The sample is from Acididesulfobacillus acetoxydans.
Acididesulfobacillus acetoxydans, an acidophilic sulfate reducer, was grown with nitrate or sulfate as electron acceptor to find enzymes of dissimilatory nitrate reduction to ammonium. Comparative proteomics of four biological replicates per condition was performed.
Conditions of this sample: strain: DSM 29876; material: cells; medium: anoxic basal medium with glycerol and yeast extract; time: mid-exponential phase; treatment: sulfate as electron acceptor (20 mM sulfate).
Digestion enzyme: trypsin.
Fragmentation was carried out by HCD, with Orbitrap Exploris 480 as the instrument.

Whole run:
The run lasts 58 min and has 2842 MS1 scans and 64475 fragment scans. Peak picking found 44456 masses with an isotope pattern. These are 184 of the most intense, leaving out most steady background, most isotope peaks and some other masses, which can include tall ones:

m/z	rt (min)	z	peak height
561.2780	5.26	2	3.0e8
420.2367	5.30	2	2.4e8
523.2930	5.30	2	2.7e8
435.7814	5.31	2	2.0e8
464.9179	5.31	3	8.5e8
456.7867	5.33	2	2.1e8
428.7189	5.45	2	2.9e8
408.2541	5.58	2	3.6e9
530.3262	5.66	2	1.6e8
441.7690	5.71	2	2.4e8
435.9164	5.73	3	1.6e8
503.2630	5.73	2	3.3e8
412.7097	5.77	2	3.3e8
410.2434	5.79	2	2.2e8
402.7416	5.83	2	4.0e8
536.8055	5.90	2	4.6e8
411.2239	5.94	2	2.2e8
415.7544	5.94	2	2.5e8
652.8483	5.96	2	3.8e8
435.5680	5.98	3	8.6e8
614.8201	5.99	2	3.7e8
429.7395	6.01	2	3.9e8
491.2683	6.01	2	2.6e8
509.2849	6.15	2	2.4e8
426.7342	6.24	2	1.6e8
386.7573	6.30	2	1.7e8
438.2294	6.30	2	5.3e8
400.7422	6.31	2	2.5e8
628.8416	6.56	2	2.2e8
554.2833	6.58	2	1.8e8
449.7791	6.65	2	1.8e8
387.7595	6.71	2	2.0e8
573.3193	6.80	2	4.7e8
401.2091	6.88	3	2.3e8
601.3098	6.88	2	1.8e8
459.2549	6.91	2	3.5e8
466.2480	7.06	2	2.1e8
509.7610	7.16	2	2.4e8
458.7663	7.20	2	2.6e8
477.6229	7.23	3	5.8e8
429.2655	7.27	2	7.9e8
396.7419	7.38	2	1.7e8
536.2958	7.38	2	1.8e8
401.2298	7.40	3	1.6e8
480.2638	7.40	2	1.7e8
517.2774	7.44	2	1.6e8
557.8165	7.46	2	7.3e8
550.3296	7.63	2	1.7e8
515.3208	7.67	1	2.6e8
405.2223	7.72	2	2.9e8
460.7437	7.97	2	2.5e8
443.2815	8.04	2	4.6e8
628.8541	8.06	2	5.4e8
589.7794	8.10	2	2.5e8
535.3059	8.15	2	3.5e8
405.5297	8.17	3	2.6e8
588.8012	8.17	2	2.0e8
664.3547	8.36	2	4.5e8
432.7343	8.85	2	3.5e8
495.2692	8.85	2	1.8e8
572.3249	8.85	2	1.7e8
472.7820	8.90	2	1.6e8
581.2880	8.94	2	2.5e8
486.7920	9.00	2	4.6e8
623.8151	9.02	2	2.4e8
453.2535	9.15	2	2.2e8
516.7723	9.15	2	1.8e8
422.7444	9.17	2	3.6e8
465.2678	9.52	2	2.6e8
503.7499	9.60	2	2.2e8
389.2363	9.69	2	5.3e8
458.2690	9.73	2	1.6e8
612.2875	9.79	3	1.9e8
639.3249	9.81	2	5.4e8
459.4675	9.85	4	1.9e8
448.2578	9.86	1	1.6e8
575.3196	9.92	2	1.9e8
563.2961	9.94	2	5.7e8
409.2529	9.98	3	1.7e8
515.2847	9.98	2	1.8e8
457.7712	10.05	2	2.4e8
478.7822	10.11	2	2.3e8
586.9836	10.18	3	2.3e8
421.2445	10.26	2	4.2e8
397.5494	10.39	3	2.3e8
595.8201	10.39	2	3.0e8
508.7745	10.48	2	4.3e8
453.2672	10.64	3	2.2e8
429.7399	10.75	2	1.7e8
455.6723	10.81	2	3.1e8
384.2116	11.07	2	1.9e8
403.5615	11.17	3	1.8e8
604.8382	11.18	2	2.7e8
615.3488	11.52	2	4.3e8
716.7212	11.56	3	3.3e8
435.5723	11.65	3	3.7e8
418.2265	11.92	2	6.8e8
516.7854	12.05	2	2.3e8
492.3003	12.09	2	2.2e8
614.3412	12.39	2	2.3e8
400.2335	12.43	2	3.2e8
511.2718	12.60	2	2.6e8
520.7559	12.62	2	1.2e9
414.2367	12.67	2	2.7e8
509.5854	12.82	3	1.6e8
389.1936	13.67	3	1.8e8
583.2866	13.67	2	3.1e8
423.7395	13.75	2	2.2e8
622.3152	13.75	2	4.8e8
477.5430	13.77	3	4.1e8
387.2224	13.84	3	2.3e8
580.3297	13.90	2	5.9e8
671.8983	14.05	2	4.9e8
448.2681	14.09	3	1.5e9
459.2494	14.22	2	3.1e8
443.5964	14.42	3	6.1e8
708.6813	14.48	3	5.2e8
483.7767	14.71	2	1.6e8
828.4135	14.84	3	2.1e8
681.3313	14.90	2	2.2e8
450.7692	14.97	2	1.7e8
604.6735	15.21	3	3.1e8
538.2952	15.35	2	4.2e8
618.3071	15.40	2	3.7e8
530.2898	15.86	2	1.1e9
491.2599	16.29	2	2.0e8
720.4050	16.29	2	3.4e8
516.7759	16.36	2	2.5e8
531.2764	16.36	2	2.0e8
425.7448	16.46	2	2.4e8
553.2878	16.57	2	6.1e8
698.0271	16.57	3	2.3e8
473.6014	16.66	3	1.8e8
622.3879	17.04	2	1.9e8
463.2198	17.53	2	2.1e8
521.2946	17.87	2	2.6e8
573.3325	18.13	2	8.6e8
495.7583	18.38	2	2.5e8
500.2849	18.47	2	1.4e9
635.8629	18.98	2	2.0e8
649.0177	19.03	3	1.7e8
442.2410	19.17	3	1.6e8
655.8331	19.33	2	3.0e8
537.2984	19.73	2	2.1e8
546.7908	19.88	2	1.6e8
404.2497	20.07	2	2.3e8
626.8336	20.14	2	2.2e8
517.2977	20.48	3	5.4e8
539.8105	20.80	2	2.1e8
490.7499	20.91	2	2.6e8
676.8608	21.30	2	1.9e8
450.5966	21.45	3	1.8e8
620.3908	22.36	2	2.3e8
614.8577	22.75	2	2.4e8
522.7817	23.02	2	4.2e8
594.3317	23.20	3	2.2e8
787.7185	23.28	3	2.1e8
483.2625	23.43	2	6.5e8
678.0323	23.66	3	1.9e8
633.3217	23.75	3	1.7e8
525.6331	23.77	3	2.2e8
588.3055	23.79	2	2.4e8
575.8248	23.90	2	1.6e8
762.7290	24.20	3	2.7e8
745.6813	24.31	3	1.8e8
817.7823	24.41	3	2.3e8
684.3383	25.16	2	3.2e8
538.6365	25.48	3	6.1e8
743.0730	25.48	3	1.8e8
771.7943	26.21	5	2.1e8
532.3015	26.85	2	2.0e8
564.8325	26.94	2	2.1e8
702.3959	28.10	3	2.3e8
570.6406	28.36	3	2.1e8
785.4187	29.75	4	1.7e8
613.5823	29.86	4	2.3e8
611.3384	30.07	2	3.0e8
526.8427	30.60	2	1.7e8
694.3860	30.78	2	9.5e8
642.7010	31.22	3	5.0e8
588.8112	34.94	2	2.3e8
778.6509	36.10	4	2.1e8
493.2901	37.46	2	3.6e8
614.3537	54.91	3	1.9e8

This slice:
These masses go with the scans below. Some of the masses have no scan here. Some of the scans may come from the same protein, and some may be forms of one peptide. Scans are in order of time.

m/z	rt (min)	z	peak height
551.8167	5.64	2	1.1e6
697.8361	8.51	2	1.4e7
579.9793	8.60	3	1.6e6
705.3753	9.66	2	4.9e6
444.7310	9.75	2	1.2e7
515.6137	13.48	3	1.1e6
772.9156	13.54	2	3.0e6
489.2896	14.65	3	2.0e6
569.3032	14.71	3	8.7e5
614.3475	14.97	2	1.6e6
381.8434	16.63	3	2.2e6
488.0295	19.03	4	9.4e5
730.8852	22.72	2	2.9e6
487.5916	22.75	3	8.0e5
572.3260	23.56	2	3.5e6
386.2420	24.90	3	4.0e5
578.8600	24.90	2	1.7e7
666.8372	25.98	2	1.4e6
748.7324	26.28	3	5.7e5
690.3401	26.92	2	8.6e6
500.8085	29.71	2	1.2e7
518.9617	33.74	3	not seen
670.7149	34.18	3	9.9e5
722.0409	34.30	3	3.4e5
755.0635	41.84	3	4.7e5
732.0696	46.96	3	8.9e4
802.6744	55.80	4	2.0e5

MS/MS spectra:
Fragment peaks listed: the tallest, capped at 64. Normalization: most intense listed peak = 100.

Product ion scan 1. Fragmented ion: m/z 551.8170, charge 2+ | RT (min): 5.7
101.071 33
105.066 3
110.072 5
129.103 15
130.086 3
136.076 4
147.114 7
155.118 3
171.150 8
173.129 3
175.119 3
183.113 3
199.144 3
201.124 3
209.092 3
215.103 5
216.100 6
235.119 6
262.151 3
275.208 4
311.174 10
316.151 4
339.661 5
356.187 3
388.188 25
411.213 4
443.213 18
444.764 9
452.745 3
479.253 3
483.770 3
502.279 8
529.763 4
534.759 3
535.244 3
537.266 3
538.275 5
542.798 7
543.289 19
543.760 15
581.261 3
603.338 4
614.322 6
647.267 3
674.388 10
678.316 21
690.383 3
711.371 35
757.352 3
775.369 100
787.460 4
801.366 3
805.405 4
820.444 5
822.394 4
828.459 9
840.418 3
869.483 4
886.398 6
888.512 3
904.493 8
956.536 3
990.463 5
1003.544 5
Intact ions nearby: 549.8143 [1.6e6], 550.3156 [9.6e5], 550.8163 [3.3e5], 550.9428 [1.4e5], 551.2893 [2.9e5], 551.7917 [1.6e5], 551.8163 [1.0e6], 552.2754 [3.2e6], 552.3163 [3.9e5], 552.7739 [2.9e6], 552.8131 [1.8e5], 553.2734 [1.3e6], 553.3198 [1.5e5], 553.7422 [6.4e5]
Explained peaks: 147.114 y1, 603.338 y6, 674.388 y7, 787.460 y8, 888.512 y9, 444.764 y9++, 1003.544 y10, 502.279 y10++, 215.103 b2, 316.151 b3, 129.103 y1-H2O, 130.086 y1-NH3, 201.124 y2-NH3, 542.798 p-H2O++, 543.289 p-NH3++
Suggested sequence: VDTLAKEGAAK [90%]
Probable co-eluting peptide: ISQPPEM(+15.99)TGK, charge 2, m/z 552.28; its peaks: 581.261 y5, 678.316 y6, 775.369 y7, 990.463 y9

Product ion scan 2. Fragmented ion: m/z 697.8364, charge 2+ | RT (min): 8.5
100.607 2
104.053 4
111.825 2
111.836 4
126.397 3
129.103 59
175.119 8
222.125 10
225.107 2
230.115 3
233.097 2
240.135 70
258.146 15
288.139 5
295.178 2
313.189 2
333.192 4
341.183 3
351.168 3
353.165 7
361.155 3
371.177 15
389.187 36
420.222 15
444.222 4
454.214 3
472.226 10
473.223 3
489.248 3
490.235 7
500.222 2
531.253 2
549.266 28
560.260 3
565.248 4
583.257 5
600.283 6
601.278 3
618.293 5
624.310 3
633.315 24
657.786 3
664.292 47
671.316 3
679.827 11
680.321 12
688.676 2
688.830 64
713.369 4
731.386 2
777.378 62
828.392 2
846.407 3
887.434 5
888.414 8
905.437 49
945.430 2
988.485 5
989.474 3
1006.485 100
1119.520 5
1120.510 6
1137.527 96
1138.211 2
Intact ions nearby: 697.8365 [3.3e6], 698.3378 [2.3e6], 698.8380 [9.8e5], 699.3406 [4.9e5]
Explained peaks: 175.119 y1, 333.192 y3, 420.222 y4, 549.266 y5, 664.292 y6, 777.378 y7, 905.437 y8, 1006.485 y9, 1137.527 y10, 633.315 y11++, 258.146 b2, 389.187 b3, 490.235 b4, 618.293 b5, 731.386 b6, 846.407 b7, 531.253 y5-H2O, 887.434 y8-H2O, 888.414 y8-NH3, 1119.520 y10-H2O, 1120.510 y10-NH3, 560.260 y10-H2O++, 624.310 y11-H2O++, 240.135 b2-H2O, 371.177 b3-H2O, 472.226 b4-H2O, 600.283 b5-H2O, 713.369 b6-H2O, 828.392 b7-H2O, 688.830 p-H2O++, 230.115 TQ internal, 233.097 MT internal, 361.155 MTQ internal, 489.248 KMTQ internal, 104.053 imm M
Suggested sequence: EKMTQLDESSAR [99%]

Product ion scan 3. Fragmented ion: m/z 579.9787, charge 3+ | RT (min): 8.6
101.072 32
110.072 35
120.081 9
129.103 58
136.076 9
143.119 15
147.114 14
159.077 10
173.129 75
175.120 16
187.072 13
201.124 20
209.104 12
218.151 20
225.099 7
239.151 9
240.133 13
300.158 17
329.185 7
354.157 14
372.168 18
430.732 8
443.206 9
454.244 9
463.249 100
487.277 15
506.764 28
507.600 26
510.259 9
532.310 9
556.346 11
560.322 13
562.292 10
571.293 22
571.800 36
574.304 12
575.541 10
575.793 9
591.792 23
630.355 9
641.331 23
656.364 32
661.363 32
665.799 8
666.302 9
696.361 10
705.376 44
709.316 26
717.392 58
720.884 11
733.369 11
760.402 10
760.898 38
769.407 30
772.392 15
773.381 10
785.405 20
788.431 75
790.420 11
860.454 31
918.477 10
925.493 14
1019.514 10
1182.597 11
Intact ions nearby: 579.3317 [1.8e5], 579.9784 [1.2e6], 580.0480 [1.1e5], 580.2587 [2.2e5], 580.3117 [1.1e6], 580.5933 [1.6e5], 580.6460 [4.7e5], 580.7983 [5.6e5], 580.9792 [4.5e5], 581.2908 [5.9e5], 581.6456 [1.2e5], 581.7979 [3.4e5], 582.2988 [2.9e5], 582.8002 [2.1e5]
Explained peaks: 147.114 y1, 218.151 y2, 560.322 y5, 661.363 y6, 918.477 y8, 1019.514 y9, 510.259 y9++, 1182.597 y10, 591.792 y10++, 641.331 y11++, 705.376 y12++, 769.407 y13++, 201.124 b2, 329.185 b3, 556.346 b5, 696.361 b12++, 760.898 b13++, 129.103 y1-H2O, 772.392 y7-NH3, 760.402 y13-H2O++, 173.129 a2, 574.304 p-NH3+++, 101.072 imm Q, 136.076 imm Y
Suggested sequence: SLQKVYTEQTGREAK [99%]
Probable co-eluting peptide: FSHASNIVER, charge 2, m/z 580.30; its peaks: 175.120 y1, 372.168 b3, 443.206 b4, 717.392 y6, 788.431 y7, 925.493 y8

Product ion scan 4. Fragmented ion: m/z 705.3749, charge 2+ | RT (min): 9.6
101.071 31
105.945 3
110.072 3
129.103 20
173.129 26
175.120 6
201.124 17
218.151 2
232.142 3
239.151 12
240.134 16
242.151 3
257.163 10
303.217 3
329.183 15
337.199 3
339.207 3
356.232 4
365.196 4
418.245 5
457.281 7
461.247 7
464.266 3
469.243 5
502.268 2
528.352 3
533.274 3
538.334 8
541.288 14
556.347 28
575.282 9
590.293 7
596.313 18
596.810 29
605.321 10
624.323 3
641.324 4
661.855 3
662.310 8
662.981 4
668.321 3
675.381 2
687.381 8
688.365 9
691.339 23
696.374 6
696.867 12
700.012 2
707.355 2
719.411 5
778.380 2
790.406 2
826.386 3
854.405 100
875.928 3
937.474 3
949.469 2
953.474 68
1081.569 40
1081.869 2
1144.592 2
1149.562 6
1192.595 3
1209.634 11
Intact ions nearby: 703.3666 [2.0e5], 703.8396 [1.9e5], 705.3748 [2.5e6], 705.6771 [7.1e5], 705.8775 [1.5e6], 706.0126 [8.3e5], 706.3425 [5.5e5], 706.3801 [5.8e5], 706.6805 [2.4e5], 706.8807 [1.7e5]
Against scan 3, this peptide measures about 328.18 Da lighter. Recurring here: that scan's b2, b3 and b5. Shifted by that mass, divided by the ion's charge: that scan's y5 to 232.142 (y2 here), y8 to 590.293 (y5 here), y9 to 691.339 (y6 here), y10 to 854.405 (y7 here), y12++ to 541.288 (y9++ here).
Explained peaks: 175.120 y1, 232.142 y2, 461.247 y4, 590.293 y5, 691.339 y6, 854.405 y7, 953.474 y8, 1081.569 y9, 541.288 y9++, 1209.634 y10, 605.321 y10++, 661.855 y11++, 201.124 b2, 329.183 b3, 457.281 b4, 556.347 b5, 719.411 b6, 1192.595 y10-NH3, 596.313 y10-H2O++, 596.810 y10-NH3++, 538.334 b5-H2O, 173.129 a2, 528.352 a5, 696.374 p-H2O++, 696.867 p-NH3++, 242.151 LQ internal, 257.163 QK internal, 356.232 QKV internal, 101.071 imm Q
Suggested sequence: SLQKVYTEQTGR [99%]

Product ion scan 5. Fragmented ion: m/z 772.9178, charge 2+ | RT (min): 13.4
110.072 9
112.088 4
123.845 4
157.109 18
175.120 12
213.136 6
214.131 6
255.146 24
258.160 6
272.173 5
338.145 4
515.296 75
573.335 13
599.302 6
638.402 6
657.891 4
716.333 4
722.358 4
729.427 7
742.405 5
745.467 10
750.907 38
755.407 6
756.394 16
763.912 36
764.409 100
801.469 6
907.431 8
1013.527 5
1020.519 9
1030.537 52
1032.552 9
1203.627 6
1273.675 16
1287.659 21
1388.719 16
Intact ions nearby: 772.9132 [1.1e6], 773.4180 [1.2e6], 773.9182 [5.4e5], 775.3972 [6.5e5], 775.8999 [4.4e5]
Explained peaks: 175.120 y1, 272.173 y2, 515.296 y5, 907.431 y8, 1020.519 y9, 1287.659 y12, 1388.719 y13, 258.160 b2, 638.402 b6, 801.469 b7, 1030.537 b9, 1273.675 b12, 157.109 y1-H2O, 255.146 y2-NH3, 763.912 p-H2O++, 764.409 p-NH3++, 112.088 imm R-NH3
Suggested sequence: RTPAVLYNDTAAPR [99%]

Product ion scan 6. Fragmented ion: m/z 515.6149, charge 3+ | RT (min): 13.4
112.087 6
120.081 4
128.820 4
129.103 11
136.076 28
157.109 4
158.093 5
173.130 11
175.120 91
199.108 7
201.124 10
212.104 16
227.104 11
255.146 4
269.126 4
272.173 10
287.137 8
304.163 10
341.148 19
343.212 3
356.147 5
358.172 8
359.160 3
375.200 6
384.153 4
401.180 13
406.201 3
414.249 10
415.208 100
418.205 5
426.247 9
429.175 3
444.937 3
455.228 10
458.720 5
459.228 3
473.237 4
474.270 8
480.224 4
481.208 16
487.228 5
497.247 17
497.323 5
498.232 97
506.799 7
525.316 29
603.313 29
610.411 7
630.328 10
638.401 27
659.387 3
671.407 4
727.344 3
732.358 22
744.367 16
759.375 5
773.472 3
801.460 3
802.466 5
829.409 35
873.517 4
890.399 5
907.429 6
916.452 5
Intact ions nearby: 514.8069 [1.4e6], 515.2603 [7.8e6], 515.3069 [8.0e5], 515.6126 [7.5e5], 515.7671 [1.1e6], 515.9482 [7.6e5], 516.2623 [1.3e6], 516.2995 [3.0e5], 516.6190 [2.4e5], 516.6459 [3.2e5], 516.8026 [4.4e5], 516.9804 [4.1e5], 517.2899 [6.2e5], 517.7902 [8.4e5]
The same neutral mass as scan 5, in a different charge state and at about the same time. The peaks in common include scan 5's b6, b7, y1, y2 and y8.
Explained peaks: 175.120 y1, 272.173 y2, 343.212 y3, 414.249 y4, 630.328 y6, 744.367 y7, 907.429 y8, 426.247 b4, 525.316 b5, 638.401 b6, 801.460 b7, 157.109 y1-H2O, 158.093 y1-NH3, 255.146 y2-NH3, 727.344 y7-NH3, 890.399 y8-NH3, 497.323 a5, 610.411 a6, 773.472 a7, 359.160 DTAA internal, 112.087 imm R-NH3, 136.076 imm Y
Suggested sequence: RTPAVLYNDTAAPR [99%]
Probable co-eluting peptide: LSPEEVAER, charge 2, m/z 515.27; its peaks: 201.124 b2, 304.163 y2, 375.200 y3, 474.270 y4, 603.313 y5, 732.358 y6, 829.409 y7

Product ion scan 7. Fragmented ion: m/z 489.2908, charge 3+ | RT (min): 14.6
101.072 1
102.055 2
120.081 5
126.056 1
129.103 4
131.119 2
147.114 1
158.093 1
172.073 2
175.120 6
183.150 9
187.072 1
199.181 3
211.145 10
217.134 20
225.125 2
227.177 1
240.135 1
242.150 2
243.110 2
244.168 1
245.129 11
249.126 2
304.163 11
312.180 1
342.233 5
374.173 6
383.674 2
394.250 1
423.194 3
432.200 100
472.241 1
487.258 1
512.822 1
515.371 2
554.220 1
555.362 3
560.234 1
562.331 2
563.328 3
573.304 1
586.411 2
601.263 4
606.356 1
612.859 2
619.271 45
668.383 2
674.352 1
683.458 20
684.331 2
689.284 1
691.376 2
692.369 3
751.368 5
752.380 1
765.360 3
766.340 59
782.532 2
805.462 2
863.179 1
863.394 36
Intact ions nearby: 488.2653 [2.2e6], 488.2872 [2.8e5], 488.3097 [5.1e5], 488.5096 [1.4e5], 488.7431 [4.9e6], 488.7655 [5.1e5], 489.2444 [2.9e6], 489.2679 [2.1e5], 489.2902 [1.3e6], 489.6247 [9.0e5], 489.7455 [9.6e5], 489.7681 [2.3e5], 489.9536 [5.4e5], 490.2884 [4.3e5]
Explained peaks: 147.114 y1, 515.371 y4, 586.411 y5, 683.458 y6, 342.233 y6++, 782.532 y7, 512.822 y10++, 612.859 y12++, 242.150 b2, 684.331 b7, 129.103 y1-H2O, 668.383 y13-NH3++, 225.125 b2-NH3, 101.072 imm Q, 102.055 imm E
Suggested sequence: IQAEGGQVPALVRK [90%]
Probable co-eluting peptide: IPFEGEER, charge 2, m/z 488.74; its peaks: 175.120 y1, 211.145 b2, 304.163 y2, 487.258 b4, 619.271 y5, 766.340 y6, 863.394 y7

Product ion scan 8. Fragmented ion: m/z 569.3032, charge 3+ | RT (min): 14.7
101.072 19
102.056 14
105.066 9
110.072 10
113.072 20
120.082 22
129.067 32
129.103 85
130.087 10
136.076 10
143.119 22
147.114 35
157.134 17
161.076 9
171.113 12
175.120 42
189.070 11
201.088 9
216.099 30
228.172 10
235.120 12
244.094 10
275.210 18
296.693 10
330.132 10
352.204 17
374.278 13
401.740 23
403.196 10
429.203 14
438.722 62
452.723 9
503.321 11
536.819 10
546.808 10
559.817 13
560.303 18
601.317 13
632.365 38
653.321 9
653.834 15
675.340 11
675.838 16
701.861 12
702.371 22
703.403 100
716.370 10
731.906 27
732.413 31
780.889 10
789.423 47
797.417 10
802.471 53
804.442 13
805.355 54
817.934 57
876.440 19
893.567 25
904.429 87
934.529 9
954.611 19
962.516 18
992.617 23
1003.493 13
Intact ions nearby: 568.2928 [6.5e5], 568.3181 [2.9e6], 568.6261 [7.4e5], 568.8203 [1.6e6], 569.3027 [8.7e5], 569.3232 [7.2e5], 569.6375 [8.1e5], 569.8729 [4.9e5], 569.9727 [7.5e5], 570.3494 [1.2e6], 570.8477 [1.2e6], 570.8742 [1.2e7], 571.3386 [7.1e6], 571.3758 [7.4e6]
Explained peaks: 147.114 y1, 275.210 y2, 374.278 y3, 503.321 y4, 632.365 y5, 703.403 y6, 352.204 y6++, 802.471 y7, 401.740 y7++, 731.906 y14++, 789.423 y15++, 817.934 y16++, 129.067 b2, 244.094 b3, 904.429 b10, 452.723 b10++, 1003.493 b11, 129.103 y1-H2O, 130.087 y1-NH3, 101.072 a2, 216.099 a3, 876.440 a10, 143.119 VA-CO internal, 171.113 VA internal, 201.088 AE internal, 228.172 VK internal, 330.132 AEE internal, 429.203 VAEE internal, 102.056 imm E, 120.082 imm F, 732.413 y14++ 13C
Suggested sequence: AGDSGRGFGVVAEEVKK [99%]

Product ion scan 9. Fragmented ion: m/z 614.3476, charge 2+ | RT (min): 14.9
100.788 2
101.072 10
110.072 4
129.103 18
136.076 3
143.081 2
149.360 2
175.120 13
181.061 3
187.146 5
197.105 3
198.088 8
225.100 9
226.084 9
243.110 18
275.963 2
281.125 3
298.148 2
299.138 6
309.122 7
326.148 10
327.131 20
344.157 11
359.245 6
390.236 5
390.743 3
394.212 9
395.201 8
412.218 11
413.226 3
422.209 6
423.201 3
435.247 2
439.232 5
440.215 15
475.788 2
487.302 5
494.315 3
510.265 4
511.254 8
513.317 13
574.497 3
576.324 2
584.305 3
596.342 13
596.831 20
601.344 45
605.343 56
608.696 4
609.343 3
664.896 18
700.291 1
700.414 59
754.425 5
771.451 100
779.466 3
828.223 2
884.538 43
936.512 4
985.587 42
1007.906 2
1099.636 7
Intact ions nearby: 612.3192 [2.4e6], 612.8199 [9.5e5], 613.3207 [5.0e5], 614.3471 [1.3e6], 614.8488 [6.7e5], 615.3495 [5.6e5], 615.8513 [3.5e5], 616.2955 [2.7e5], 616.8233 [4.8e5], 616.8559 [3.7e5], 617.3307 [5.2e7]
Explained peaks: 175.120 y1, 359.245 y3, 487.302 y4, 601.344 y5, 700.414 y6, 771.451 y7, 884.538 y8, 985.587 y9, 1099.636 y10, 243.110 b2, 344.157 b3, 754.425 y7-NH3, 225.100 b2-H2O, 226.084 b2-NH3, 326.148 b3-H2O, 327.131 b3-NH3, 439.232 b4-H2O, 440.215 b4-NH3, 510.265 b5-H2O, 511.254 b5-NH3, 609.343 b6-H2O, 101.072 a1, 605.343 p-H2O++
Suggested sequence: QNTLAVNQAIR [99%]

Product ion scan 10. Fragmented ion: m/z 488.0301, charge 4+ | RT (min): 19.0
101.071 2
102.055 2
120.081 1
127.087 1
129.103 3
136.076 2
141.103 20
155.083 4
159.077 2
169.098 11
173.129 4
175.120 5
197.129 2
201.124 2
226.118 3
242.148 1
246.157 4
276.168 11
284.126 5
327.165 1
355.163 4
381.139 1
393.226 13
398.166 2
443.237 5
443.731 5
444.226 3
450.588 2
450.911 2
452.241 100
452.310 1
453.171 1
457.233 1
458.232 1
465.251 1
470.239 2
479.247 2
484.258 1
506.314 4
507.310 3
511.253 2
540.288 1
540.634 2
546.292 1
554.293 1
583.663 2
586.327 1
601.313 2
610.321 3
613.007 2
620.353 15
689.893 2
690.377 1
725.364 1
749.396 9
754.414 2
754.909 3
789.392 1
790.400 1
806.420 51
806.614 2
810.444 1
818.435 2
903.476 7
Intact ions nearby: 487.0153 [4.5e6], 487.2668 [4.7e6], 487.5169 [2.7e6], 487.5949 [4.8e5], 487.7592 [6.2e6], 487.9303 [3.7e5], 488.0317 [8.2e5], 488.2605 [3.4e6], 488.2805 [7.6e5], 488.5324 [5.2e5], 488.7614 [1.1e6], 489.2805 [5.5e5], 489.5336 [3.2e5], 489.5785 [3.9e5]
Explained peaks: 610.321 y5, 725.364 y6, 484.258 y8++, 689.893 y12++, 754.414 y13++, 818.435 y14++, 583.663 y15+++, 201.124 b2, 129.103 y1-H2O, 173.129 a2, 101.071 imm Q, 102.055 imm E, 136.076 imm Y, 754.909 y13++ 13C
Suggested sequence: LSLQELGLKNKDSYGRK [90%]
Probable co-eluting peptide: APGENIFAR, charge 2, m/z 487.76; its peaks: 169.098 b2, 175.120 y1, 226.118 b3, 246.157 y2, 355.163 b4, 393.226 y3, 620.353 y5, 749.396 y6, 806.420 y7

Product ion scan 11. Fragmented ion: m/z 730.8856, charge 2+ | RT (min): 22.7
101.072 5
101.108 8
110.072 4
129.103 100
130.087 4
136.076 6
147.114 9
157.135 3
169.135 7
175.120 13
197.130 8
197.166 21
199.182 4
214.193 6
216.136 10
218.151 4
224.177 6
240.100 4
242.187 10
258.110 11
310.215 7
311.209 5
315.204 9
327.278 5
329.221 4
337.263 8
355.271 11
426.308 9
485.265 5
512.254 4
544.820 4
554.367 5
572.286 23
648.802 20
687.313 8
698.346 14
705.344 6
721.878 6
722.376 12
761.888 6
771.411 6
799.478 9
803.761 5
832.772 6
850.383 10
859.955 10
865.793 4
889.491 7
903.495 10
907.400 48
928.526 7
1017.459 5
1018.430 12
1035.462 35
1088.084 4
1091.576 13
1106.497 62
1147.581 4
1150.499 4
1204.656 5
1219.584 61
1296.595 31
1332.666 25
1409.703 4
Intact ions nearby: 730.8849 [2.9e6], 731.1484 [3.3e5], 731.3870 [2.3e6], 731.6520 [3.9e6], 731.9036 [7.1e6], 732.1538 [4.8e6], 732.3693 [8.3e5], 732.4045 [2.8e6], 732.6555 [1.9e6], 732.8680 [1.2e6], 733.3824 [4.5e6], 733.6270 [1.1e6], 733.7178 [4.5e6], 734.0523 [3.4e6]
Explained peaks: 175.120 y1, 572.286 y4, 687.313 y5, 850.383 y6, 907.400 y7, 1035.462 y8, 1106.497 y9, 1219.584 y10, 1332.666 y11, 242.187 b2, 355.271 b3, 426.308 b4, 554.367 b5, 889.491 b8, 1017.459 y8-H2O, 1018.430 y8-NH3, 224.177 b2-H2O, 337.263 b3-H2O, 101.108 a1, 214.193 a2, 327.278 a3, 721.878 p-H2O++, 722.376 p-NH3++, 101.072 imm Q, 136.076 imm Y
Suggested sequence: KLLAQGYDSFYR [99%]

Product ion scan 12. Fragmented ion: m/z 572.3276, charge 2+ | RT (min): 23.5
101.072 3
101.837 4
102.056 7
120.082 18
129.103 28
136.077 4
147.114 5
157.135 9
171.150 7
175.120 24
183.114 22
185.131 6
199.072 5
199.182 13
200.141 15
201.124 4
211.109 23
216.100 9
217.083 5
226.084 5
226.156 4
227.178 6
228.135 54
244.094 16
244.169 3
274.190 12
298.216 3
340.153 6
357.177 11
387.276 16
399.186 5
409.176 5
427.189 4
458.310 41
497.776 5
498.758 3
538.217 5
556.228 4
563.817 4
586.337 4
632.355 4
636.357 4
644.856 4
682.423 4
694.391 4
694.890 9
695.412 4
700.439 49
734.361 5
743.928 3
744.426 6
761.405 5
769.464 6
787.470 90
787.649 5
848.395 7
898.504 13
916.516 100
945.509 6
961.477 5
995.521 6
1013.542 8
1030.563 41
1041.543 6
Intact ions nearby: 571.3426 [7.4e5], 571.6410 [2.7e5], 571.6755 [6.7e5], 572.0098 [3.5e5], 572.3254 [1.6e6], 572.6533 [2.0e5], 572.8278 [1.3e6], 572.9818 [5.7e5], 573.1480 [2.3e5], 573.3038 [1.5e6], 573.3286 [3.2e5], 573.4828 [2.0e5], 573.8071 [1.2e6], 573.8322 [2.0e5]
Explained peaks: 175.120 y1, 274.190 y2, 387.276 y3, 458.310 y4, 700.439 y6, 787.470 y7, 916.516 y8, 1030.563 y9, 228.135 b2, 357.177 b3, 682.423 y6-H2O, 769.464 y7-H2O, 898.504 y8-H2O, 211.109 b2-NH3, 340.153 b3-NH3, 427.189 b4-NH3, 556.228 b5-NH3, 200.141 a2, 563.817 p-NH3++, 157.135 LA-CO internal, 185.131 LA internal, 199.072 ES-H2O internal, 216.100 NE-CO internal, 217.083 ES internal, 226.084 NE-H2O internal, 244.094 NE internal, 298.216 LAL internal, 102.056 imm E
Suggested sequence: LNESELALVR [99%]

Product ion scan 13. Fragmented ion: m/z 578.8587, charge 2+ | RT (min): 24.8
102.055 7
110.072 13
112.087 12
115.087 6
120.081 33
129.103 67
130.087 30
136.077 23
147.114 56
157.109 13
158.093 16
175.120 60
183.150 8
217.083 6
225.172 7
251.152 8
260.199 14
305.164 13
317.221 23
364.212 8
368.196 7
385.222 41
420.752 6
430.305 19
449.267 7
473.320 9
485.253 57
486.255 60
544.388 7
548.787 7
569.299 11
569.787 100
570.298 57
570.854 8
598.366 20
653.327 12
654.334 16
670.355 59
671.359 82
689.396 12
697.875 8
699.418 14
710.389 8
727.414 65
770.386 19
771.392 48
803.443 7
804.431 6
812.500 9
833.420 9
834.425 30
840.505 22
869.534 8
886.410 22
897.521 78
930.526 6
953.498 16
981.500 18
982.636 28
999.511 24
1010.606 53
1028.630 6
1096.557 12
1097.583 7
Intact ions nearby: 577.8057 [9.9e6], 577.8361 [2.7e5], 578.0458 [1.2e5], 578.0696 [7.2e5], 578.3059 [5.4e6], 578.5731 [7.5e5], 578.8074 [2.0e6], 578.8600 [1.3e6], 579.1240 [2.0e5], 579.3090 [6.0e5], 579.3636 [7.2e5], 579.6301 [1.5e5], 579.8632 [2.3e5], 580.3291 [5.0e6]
Explained peaks: 147.114 y1, 260.199 y2, 317.221 y3, 430.305 y4, 598.366 b5, 727.414 b6, 364.212 b6++, 840.505 b7, 420.752 b7++, 897.521 b8, 449.267 b8++, 1010.606 b9, 129.103 y1-H2O, 130.087 y1-NH3, 710.389 b6-NH3, 699.418 a6, 812.500 a7, 102.055 imm E, 112.087 imm R-NH3
Suggested sequence: RLSLQELGLK [99%]
Probable co-eluting peptide: RIDGLDYFR, charge 2, m/z 577.80; its peaks: 175.120 y1, 385.222 b3, 485.253 y3, 670.355 b6, 770.386 y6, 833.420 b7

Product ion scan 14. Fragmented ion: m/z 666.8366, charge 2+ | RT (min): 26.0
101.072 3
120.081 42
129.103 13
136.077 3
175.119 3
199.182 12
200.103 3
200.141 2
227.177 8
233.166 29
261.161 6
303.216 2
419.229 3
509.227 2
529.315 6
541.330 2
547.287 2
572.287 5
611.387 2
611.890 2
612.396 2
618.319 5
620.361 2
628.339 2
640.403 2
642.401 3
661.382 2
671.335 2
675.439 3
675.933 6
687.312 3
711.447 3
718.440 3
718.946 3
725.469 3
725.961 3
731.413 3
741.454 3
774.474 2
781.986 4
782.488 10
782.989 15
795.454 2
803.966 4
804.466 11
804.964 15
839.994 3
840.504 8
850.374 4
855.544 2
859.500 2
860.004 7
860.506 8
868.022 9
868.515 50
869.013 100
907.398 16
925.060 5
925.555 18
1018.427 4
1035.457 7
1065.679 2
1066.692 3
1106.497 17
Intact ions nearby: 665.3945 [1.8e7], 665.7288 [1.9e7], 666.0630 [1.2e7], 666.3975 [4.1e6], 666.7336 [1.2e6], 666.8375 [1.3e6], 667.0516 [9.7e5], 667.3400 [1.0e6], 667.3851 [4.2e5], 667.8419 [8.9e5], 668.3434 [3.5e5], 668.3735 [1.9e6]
Relative to scan 11, this peptide measures about 128.10 Da lighter. The peaks in common include scan 11's y1, y4, y5, y6, y7, y8 and y9. Shifted by that mass: scan 11's b3 to 227.177 (b2 here).
Explained peaks: 175.119 y1, 572.287 y4, 687.312 y5, 850.374 y6, 907.398 y7, 1035.457 y8, 1106.497 y9, 227.177 b2, 1018.427 y8-NH3, 509.227 y8-H2O++, 628.339 b6-H2O, 199.182 a2, 101.072 imm Q, 120.081 imm F, 136.077 imm Y
Suggested sequence: LLAQGYDSFYR [99%]
Probable co-eluting peptide: KADIIVAKAEEVIAQKGQS, charge 3, m/z 666.72; its peaks: 200.141 b2, 419.229 y4, 547.287 y5, 618.319 y6, 640.403 b6, 711.447 b7

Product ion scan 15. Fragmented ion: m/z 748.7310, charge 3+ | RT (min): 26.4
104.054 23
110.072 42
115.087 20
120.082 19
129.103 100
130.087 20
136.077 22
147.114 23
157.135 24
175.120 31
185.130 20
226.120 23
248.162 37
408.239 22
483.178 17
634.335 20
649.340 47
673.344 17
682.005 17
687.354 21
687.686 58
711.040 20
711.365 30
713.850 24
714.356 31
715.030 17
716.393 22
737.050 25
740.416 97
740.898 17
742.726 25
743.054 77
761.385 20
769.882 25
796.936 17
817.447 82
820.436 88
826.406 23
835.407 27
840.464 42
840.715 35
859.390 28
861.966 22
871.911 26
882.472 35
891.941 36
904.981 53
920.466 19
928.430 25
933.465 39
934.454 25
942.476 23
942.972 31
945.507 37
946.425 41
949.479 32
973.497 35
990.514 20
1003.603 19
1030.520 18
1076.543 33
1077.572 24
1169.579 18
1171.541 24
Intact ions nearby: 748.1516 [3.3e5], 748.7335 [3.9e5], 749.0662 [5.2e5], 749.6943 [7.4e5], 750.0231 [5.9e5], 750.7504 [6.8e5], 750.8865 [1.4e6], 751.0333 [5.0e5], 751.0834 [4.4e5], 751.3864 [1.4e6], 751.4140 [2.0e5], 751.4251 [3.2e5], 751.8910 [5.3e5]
Explained peaks: 147.114 y1, 248.162 y2, 796.936 y14++, 904.981 y16++, 973.497 y17++, 649.340 y17+++, 1030.520 y18++, 687.354 y18+++, 711.040 y19+++, 185.130 b2, 769.882 b14++, 835.407 b15++, 891.941 b16++, 942.476 b17++, 129.103 y1-H2O, 130.087 y1-NH3, 761.385 b14-NH3++, 826.406 b15-H2O++, 933.465 b17-H2O++, 990.514 b18-NH3++, 157.135 a2, 742.726 p-H2O+++, 743.054 p-NH3+++, 104.054 imm M, 110.072 imm H, 942.972 b17++ 13C
Suggested sequence: LANHSEQSVREISSMITLTK [99%]
Probable co-eluting peptide: IYHMAGADSPQMQTAEELVR, charge 3, m/z 749.69; its peaks: 175.120 y1, 716.393 y6, 817.447 y7, 945.507 y8, 1076.543 y9

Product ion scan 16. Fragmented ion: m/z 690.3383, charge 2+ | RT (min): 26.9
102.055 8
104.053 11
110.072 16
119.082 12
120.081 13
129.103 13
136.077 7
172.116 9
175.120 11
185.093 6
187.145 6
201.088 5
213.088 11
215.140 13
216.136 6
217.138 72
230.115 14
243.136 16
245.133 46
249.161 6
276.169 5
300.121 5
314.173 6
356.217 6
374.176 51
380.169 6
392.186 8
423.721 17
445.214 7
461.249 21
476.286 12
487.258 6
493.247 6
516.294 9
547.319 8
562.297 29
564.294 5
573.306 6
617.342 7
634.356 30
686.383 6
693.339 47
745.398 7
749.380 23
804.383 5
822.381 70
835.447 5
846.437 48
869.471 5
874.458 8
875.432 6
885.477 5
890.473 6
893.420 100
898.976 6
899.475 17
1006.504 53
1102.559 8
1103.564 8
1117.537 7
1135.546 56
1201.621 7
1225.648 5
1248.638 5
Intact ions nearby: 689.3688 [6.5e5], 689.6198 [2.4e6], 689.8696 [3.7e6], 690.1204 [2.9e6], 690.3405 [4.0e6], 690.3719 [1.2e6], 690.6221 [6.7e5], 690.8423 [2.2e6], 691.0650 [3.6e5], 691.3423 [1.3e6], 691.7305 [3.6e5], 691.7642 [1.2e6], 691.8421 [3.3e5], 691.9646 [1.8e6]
Explained peaks: 175.120 y1, 276.169 y2, 461.249 y4, 562.297 y5, 693.339 y6, 822.381 y7, 893.420 y8, 1006.504 y9, 1135.546 y10, 1248.638 y11, 245.133 b2, 374.176 b3, 487.258 b4, 1117.537 y10-H2O, 217.138 a2, 201.088 AE internal, 215.140 LE-CO internal, 243.136 LE internal, 314.173 ELA internal, 356.217 LEL internal, 445.214 LAEM internal, 102.055 imm E, 104.053 imm M
Suggested sequence: MLELAEMTGQTR [99%]
Probable co-eluting peptide: TQSKQLGFETIALHGGQIPDSATLSR, charge 4, m/z 689.62; its peaks: 230.115 b2, 476.286 y4, 547.319 y5, 573.306 b5, 634.356 y6, 686.383 b6, 749.380 y7, 846.437 y8, 890.473 b8, 1201.621 y12

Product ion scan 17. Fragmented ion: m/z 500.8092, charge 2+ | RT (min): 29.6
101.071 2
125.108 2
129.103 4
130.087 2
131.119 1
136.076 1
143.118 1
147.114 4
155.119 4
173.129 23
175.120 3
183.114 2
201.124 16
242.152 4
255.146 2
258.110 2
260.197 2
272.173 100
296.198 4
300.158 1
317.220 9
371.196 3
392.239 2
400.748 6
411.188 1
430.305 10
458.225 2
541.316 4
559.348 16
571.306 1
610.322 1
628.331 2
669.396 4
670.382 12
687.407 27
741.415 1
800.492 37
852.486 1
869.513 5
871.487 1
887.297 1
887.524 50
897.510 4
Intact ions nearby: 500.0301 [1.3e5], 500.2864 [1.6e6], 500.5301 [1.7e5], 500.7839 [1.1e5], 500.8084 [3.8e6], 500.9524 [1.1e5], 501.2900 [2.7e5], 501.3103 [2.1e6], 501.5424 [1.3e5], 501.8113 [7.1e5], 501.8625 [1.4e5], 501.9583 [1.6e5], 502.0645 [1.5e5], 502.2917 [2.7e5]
Against scan 13, this peptide measures about 156.10 Da lighter. Recurring here: that scan's y1, y2, y3 and y4. Shifted by that mass: that scan's b6 to 571.306 (b5 here), b8 to 741.415 (b7 here).
Explained peaks: 147.114 y1, 260.197 y2, 317.220 y3, 430.305 y4, 559.348 y5, 687.407 y6, 800.492 y7, 400.748 y7++, 887.524 y8, 201.124 b2, 571.306 b5, 741.415 b7, 129.103 y1-H2O, 130.087 y1-NH3, 669.396 y6-H2O, 670.382 y6-NH3, 392.239 y7-NH3++, 869.513 y8-H2O, 183.114 b2-H2O, 296.198 b3-H2O, 173.129 a2, 242.152 LQ internal, 258.110 QE internal, 300.158 ELG internal, 371.196 LQE internal, 458.225 SLQE internal, 101.071 imm Q
Suggested sequence: LSLQELGLK [99%]

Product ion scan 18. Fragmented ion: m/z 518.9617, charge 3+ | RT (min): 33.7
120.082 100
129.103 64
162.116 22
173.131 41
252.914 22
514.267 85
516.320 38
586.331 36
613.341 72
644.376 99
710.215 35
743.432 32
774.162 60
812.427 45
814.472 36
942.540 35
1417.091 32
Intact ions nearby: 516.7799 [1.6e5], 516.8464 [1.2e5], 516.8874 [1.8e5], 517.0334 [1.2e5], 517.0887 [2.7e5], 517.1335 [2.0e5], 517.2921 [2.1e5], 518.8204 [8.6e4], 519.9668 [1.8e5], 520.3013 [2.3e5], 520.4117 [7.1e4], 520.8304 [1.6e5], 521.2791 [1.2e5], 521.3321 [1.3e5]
Explained peaks: 516.320 y4, 644.376 y5, 743.432 y6, 814.472 y7, 942.540 y8, 514.267 b4, 613.341 b5, 812.427 b7
Suggested sequence: RDELVQAVQELVR [99%]

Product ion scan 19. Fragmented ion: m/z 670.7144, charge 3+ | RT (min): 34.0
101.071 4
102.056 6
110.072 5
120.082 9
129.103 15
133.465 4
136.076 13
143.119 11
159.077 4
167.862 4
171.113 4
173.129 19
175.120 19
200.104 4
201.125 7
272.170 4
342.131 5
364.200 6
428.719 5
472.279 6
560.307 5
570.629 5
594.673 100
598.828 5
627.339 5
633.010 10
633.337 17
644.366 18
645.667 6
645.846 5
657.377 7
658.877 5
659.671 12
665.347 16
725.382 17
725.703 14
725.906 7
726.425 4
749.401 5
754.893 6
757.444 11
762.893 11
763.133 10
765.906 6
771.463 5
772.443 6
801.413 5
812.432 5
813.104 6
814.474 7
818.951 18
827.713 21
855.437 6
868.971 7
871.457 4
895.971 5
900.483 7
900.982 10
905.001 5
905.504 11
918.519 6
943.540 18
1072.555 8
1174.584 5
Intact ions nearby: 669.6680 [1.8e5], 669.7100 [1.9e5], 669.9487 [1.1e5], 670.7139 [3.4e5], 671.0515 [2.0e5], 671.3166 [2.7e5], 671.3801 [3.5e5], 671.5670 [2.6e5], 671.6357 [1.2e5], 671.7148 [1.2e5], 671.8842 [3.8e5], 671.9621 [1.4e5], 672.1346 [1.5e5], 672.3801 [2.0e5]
Explained peaks: 175.120 y1, 644.366 y5, 814.474 y7, 594.673 y15+++, 364.200 b6++, 428.719 b7++, 598.828 b10++, 812.432 b14++, 868.971 b15++, 918.519 b16++, 627.339 y5-NH3, 726.425 y6-NH3, 201.125 a2, 101.071 imm Q, 102.056 imm E
Suggested sequence: IDARRDELVQAVQELVR [90%]

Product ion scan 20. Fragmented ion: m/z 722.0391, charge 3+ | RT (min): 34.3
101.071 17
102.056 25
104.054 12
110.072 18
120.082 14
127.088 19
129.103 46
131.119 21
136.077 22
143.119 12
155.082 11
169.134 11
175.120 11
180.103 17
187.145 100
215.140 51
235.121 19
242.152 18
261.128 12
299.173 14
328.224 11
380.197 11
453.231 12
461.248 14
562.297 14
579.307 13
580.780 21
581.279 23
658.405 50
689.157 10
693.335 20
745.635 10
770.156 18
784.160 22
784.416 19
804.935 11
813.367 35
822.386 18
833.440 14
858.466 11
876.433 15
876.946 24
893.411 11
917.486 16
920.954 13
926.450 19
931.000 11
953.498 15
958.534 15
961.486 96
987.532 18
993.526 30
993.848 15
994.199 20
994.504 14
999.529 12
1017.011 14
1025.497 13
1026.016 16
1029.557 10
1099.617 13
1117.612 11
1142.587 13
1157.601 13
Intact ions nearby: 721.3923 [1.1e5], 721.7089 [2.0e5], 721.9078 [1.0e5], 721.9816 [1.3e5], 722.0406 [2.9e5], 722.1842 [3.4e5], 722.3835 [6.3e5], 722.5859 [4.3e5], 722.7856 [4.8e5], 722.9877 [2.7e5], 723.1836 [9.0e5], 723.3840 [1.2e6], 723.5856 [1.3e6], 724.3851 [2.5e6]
Explained peaks: 175.120 y1, 461.248 y4, 562.297 y5, 693.335 y6, 822.386 y7, 893.411 y8, 876.433 y15++, 961.486 y17++, 1025.497 y18++, 242.152 b2, 299.173 b3, 1157.601 b10, 579.307 b10++, 1017.011 y18-NH3++, 101.071 imm Q, 102.056 imm E, 104.054 imm M
Suggested sequence: IQGISERMLELAEMTGQTR at M+1 [99%]

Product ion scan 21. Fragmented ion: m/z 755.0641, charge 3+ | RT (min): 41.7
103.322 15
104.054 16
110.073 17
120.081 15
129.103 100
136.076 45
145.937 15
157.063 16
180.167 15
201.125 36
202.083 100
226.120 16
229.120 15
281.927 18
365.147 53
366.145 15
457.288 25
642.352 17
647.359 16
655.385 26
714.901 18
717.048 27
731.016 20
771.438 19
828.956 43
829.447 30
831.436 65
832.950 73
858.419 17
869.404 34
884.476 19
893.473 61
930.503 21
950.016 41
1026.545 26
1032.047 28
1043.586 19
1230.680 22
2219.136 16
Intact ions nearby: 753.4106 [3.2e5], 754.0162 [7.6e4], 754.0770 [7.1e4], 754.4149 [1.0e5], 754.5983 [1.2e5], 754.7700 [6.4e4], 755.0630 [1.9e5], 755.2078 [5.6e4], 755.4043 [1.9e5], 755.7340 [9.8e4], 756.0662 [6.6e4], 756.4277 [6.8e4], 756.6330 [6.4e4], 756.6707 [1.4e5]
Explained peaks: 831.436 y7, 930.503 y8, 1043.586 y9, 714.901 y13++, 771.438 y14++, 828.956 y15++, 893.473 y16++, 950.016 y17++, 202.083 b2, 365.147 b3, 129.103 y1-H2O, 884.476 y16-H2O++, 201.125 DL-CO internal, 229.120 DL internal, 136.076 imm Y
Suggested sequence: SNYLEDLAQSVIVGQEDRVK [90%]

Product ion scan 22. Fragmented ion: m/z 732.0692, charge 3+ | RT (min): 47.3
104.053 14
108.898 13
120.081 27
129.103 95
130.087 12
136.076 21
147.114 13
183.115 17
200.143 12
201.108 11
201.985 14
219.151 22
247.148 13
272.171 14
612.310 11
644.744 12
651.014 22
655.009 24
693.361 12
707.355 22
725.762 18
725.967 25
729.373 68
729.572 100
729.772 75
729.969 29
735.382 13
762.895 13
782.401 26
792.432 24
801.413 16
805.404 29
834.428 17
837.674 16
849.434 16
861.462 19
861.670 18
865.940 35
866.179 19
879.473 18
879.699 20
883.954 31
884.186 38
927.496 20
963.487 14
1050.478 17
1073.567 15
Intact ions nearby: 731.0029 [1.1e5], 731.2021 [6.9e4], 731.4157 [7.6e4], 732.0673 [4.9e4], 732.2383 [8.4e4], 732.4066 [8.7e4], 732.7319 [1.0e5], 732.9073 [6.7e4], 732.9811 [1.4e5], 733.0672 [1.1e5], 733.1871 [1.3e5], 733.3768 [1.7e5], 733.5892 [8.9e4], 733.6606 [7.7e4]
Explained peaks: -
Suggested sequence: not identified

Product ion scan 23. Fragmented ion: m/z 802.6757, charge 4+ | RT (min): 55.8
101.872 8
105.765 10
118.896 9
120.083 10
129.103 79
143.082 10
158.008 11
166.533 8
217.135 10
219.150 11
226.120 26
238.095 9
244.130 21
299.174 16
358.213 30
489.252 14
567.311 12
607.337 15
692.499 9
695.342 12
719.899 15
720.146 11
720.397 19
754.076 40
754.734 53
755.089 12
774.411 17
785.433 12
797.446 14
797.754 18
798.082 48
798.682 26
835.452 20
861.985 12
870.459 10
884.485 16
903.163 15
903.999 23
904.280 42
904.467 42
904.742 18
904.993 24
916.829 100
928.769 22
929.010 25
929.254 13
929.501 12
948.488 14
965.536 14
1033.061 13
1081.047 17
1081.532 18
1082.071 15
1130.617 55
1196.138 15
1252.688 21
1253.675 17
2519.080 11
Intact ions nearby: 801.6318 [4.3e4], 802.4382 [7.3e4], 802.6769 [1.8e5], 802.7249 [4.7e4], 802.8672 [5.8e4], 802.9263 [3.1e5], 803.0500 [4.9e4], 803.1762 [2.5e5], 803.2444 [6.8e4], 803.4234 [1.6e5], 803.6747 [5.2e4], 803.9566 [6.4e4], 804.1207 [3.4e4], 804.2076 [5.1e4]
Explained peaks: -
Suggested sequence: unassigned

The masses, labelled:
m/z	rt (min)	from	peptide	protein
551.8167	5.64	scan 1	VDTLAKEGAAK	Methyl-accepting chemotaxis protein (A0A8S0XUJ7)
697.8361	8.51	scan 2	EKMTQLDESSAR	Methyl-accepting chemotaxis protein (A0A8S0XUJ7)
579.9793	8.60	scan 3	SLQKVYTEQTGREAK	Beta-Ala-Xaa dipeptidase (A0A8S0WPU6)
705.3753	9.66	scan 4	SLQKVYTEQTGR	Beta-Ala-Xaa dipeptidase (A0A8S0WPU6)
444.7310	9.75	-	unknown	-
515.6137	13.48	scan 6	RTPAVLYNDTAAPR	Formylmethanofuran dehydrogenase subunit E (A0A8S0Y2V8)
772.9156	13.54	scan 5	RTPAVLYNDTAAPR	Formylmethanofuran dehydrogenase subunit E (A0A8S0Y2V8)
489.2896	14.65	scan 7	IQAEGGQVPALVRK	3-hydroxyacyl-CoA dehydrogenase, NAD binding domain protein (A0A8S0WYR0)
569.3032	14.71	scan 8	AGDSGRGFGVVAEEVKK	Methyl-accepting chemotaxis protein (A0A8S0XUJ7)
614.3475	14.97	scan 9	QNTLAVNQAIR	Methyl-accepting chemotaxis protein (A0A8S0XUJ7)
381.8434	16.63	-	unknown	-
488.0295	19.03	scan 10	LSLQELGLKNKDSYGRK	Stage III sporulation protein AG (A0A8S0WPS5)
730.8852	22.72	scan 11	KLLAQGYDSFYR	3-hydroxyacyl-CoA dehydrogenase, NAD binding domain protein (A0A8S0WYR0)
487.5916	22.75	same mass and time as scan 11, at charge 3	KLLAQGYDSFYR	3-hydroxyacyl-CoA dehydrogenase, NAD binding domain protein (A0A8S0WYR0)
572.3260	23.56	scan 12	LNESELALVR	Methyl-accepting chemotaxis protein (A0A8S0XUJ7)
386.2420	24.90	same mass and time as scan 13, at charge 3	RLSLQELGLK	Stage III sporulation protein AG (A0A8S0WPS5)
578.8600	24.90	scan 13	RLSLQELGLK	Stage III sporulation protein AG (A0A8S0WPS5)
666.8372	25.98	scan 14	LLAQGYDSFYR	3-hydroxyacyl-CoA dehydrogenase, NAD binding domain protein (A0A8S0WYR0)
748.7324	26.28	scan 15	LANHSEQSVREISSMITLTK	Methyl-accepting chemotaxis protein (A0A8S0XUJ7)
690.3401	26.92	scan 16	MLELAEMTGQTR	Methyl-accepting chemotaxis protein (A0A8S0XUJ7)
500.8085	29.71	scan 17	LSLQELGLK	Stage III sporulation protein AG (A0A8S0WPS5)
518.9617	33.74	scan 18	RDELVQAVQELVR	Beta-Ala-Xaa dipeptidase (A0A8S0WPU6)
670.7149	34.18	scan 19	IDARRDELVQAVQELVR	Beta-Ala-Xaa dipeptidase (A0A8S0WPU6)
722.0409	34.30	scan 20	IQGISERMLELAEMTGQTR at M+1	Methyl-accepting chemotaxis protein (A0A8S0XUJ7)
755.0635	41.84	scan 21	SNYLEDLAQSVIVGQEDRVK	Dimethylamine corrinoid protein 1 (A0A8S0WWY6)
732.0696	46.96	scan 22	unknown	-
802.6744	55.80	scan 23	unknown	-

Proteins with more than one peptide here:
- Scans 1, 2, 8, 9, 12, 15, 16 and 20: 8 peptides of Methyl-accepting chemotaxis protein (DEACI_0123, A0A8S0XUJ7). These scans cover residues 18-27, 226-267 and 296-343 of its 418 residues.
- Scans 3, 4, 18 and 19: 4 peptides of Beta-Ala-Xaa dipeptidase (DEACI_2857, A0A8S0WPU6). These scans cover residues 7-23 and 387-401 of its 459 residues.
- Scans 7, 11 and 14: 3 peptides of 3-hydroxyacyl-CoA dehydrogenase, NAD binding domain protein (DEACI_1576, A0A8S0WYR0). These scans cover residues 416-440 of its 795 residues.
- Scans 10, 13 and 17: 3 peptides of Stage III sporulation protein AG (DEACI_2498, A0A8S0WPS5). These scans cover residues 8-25 of its 269 residues.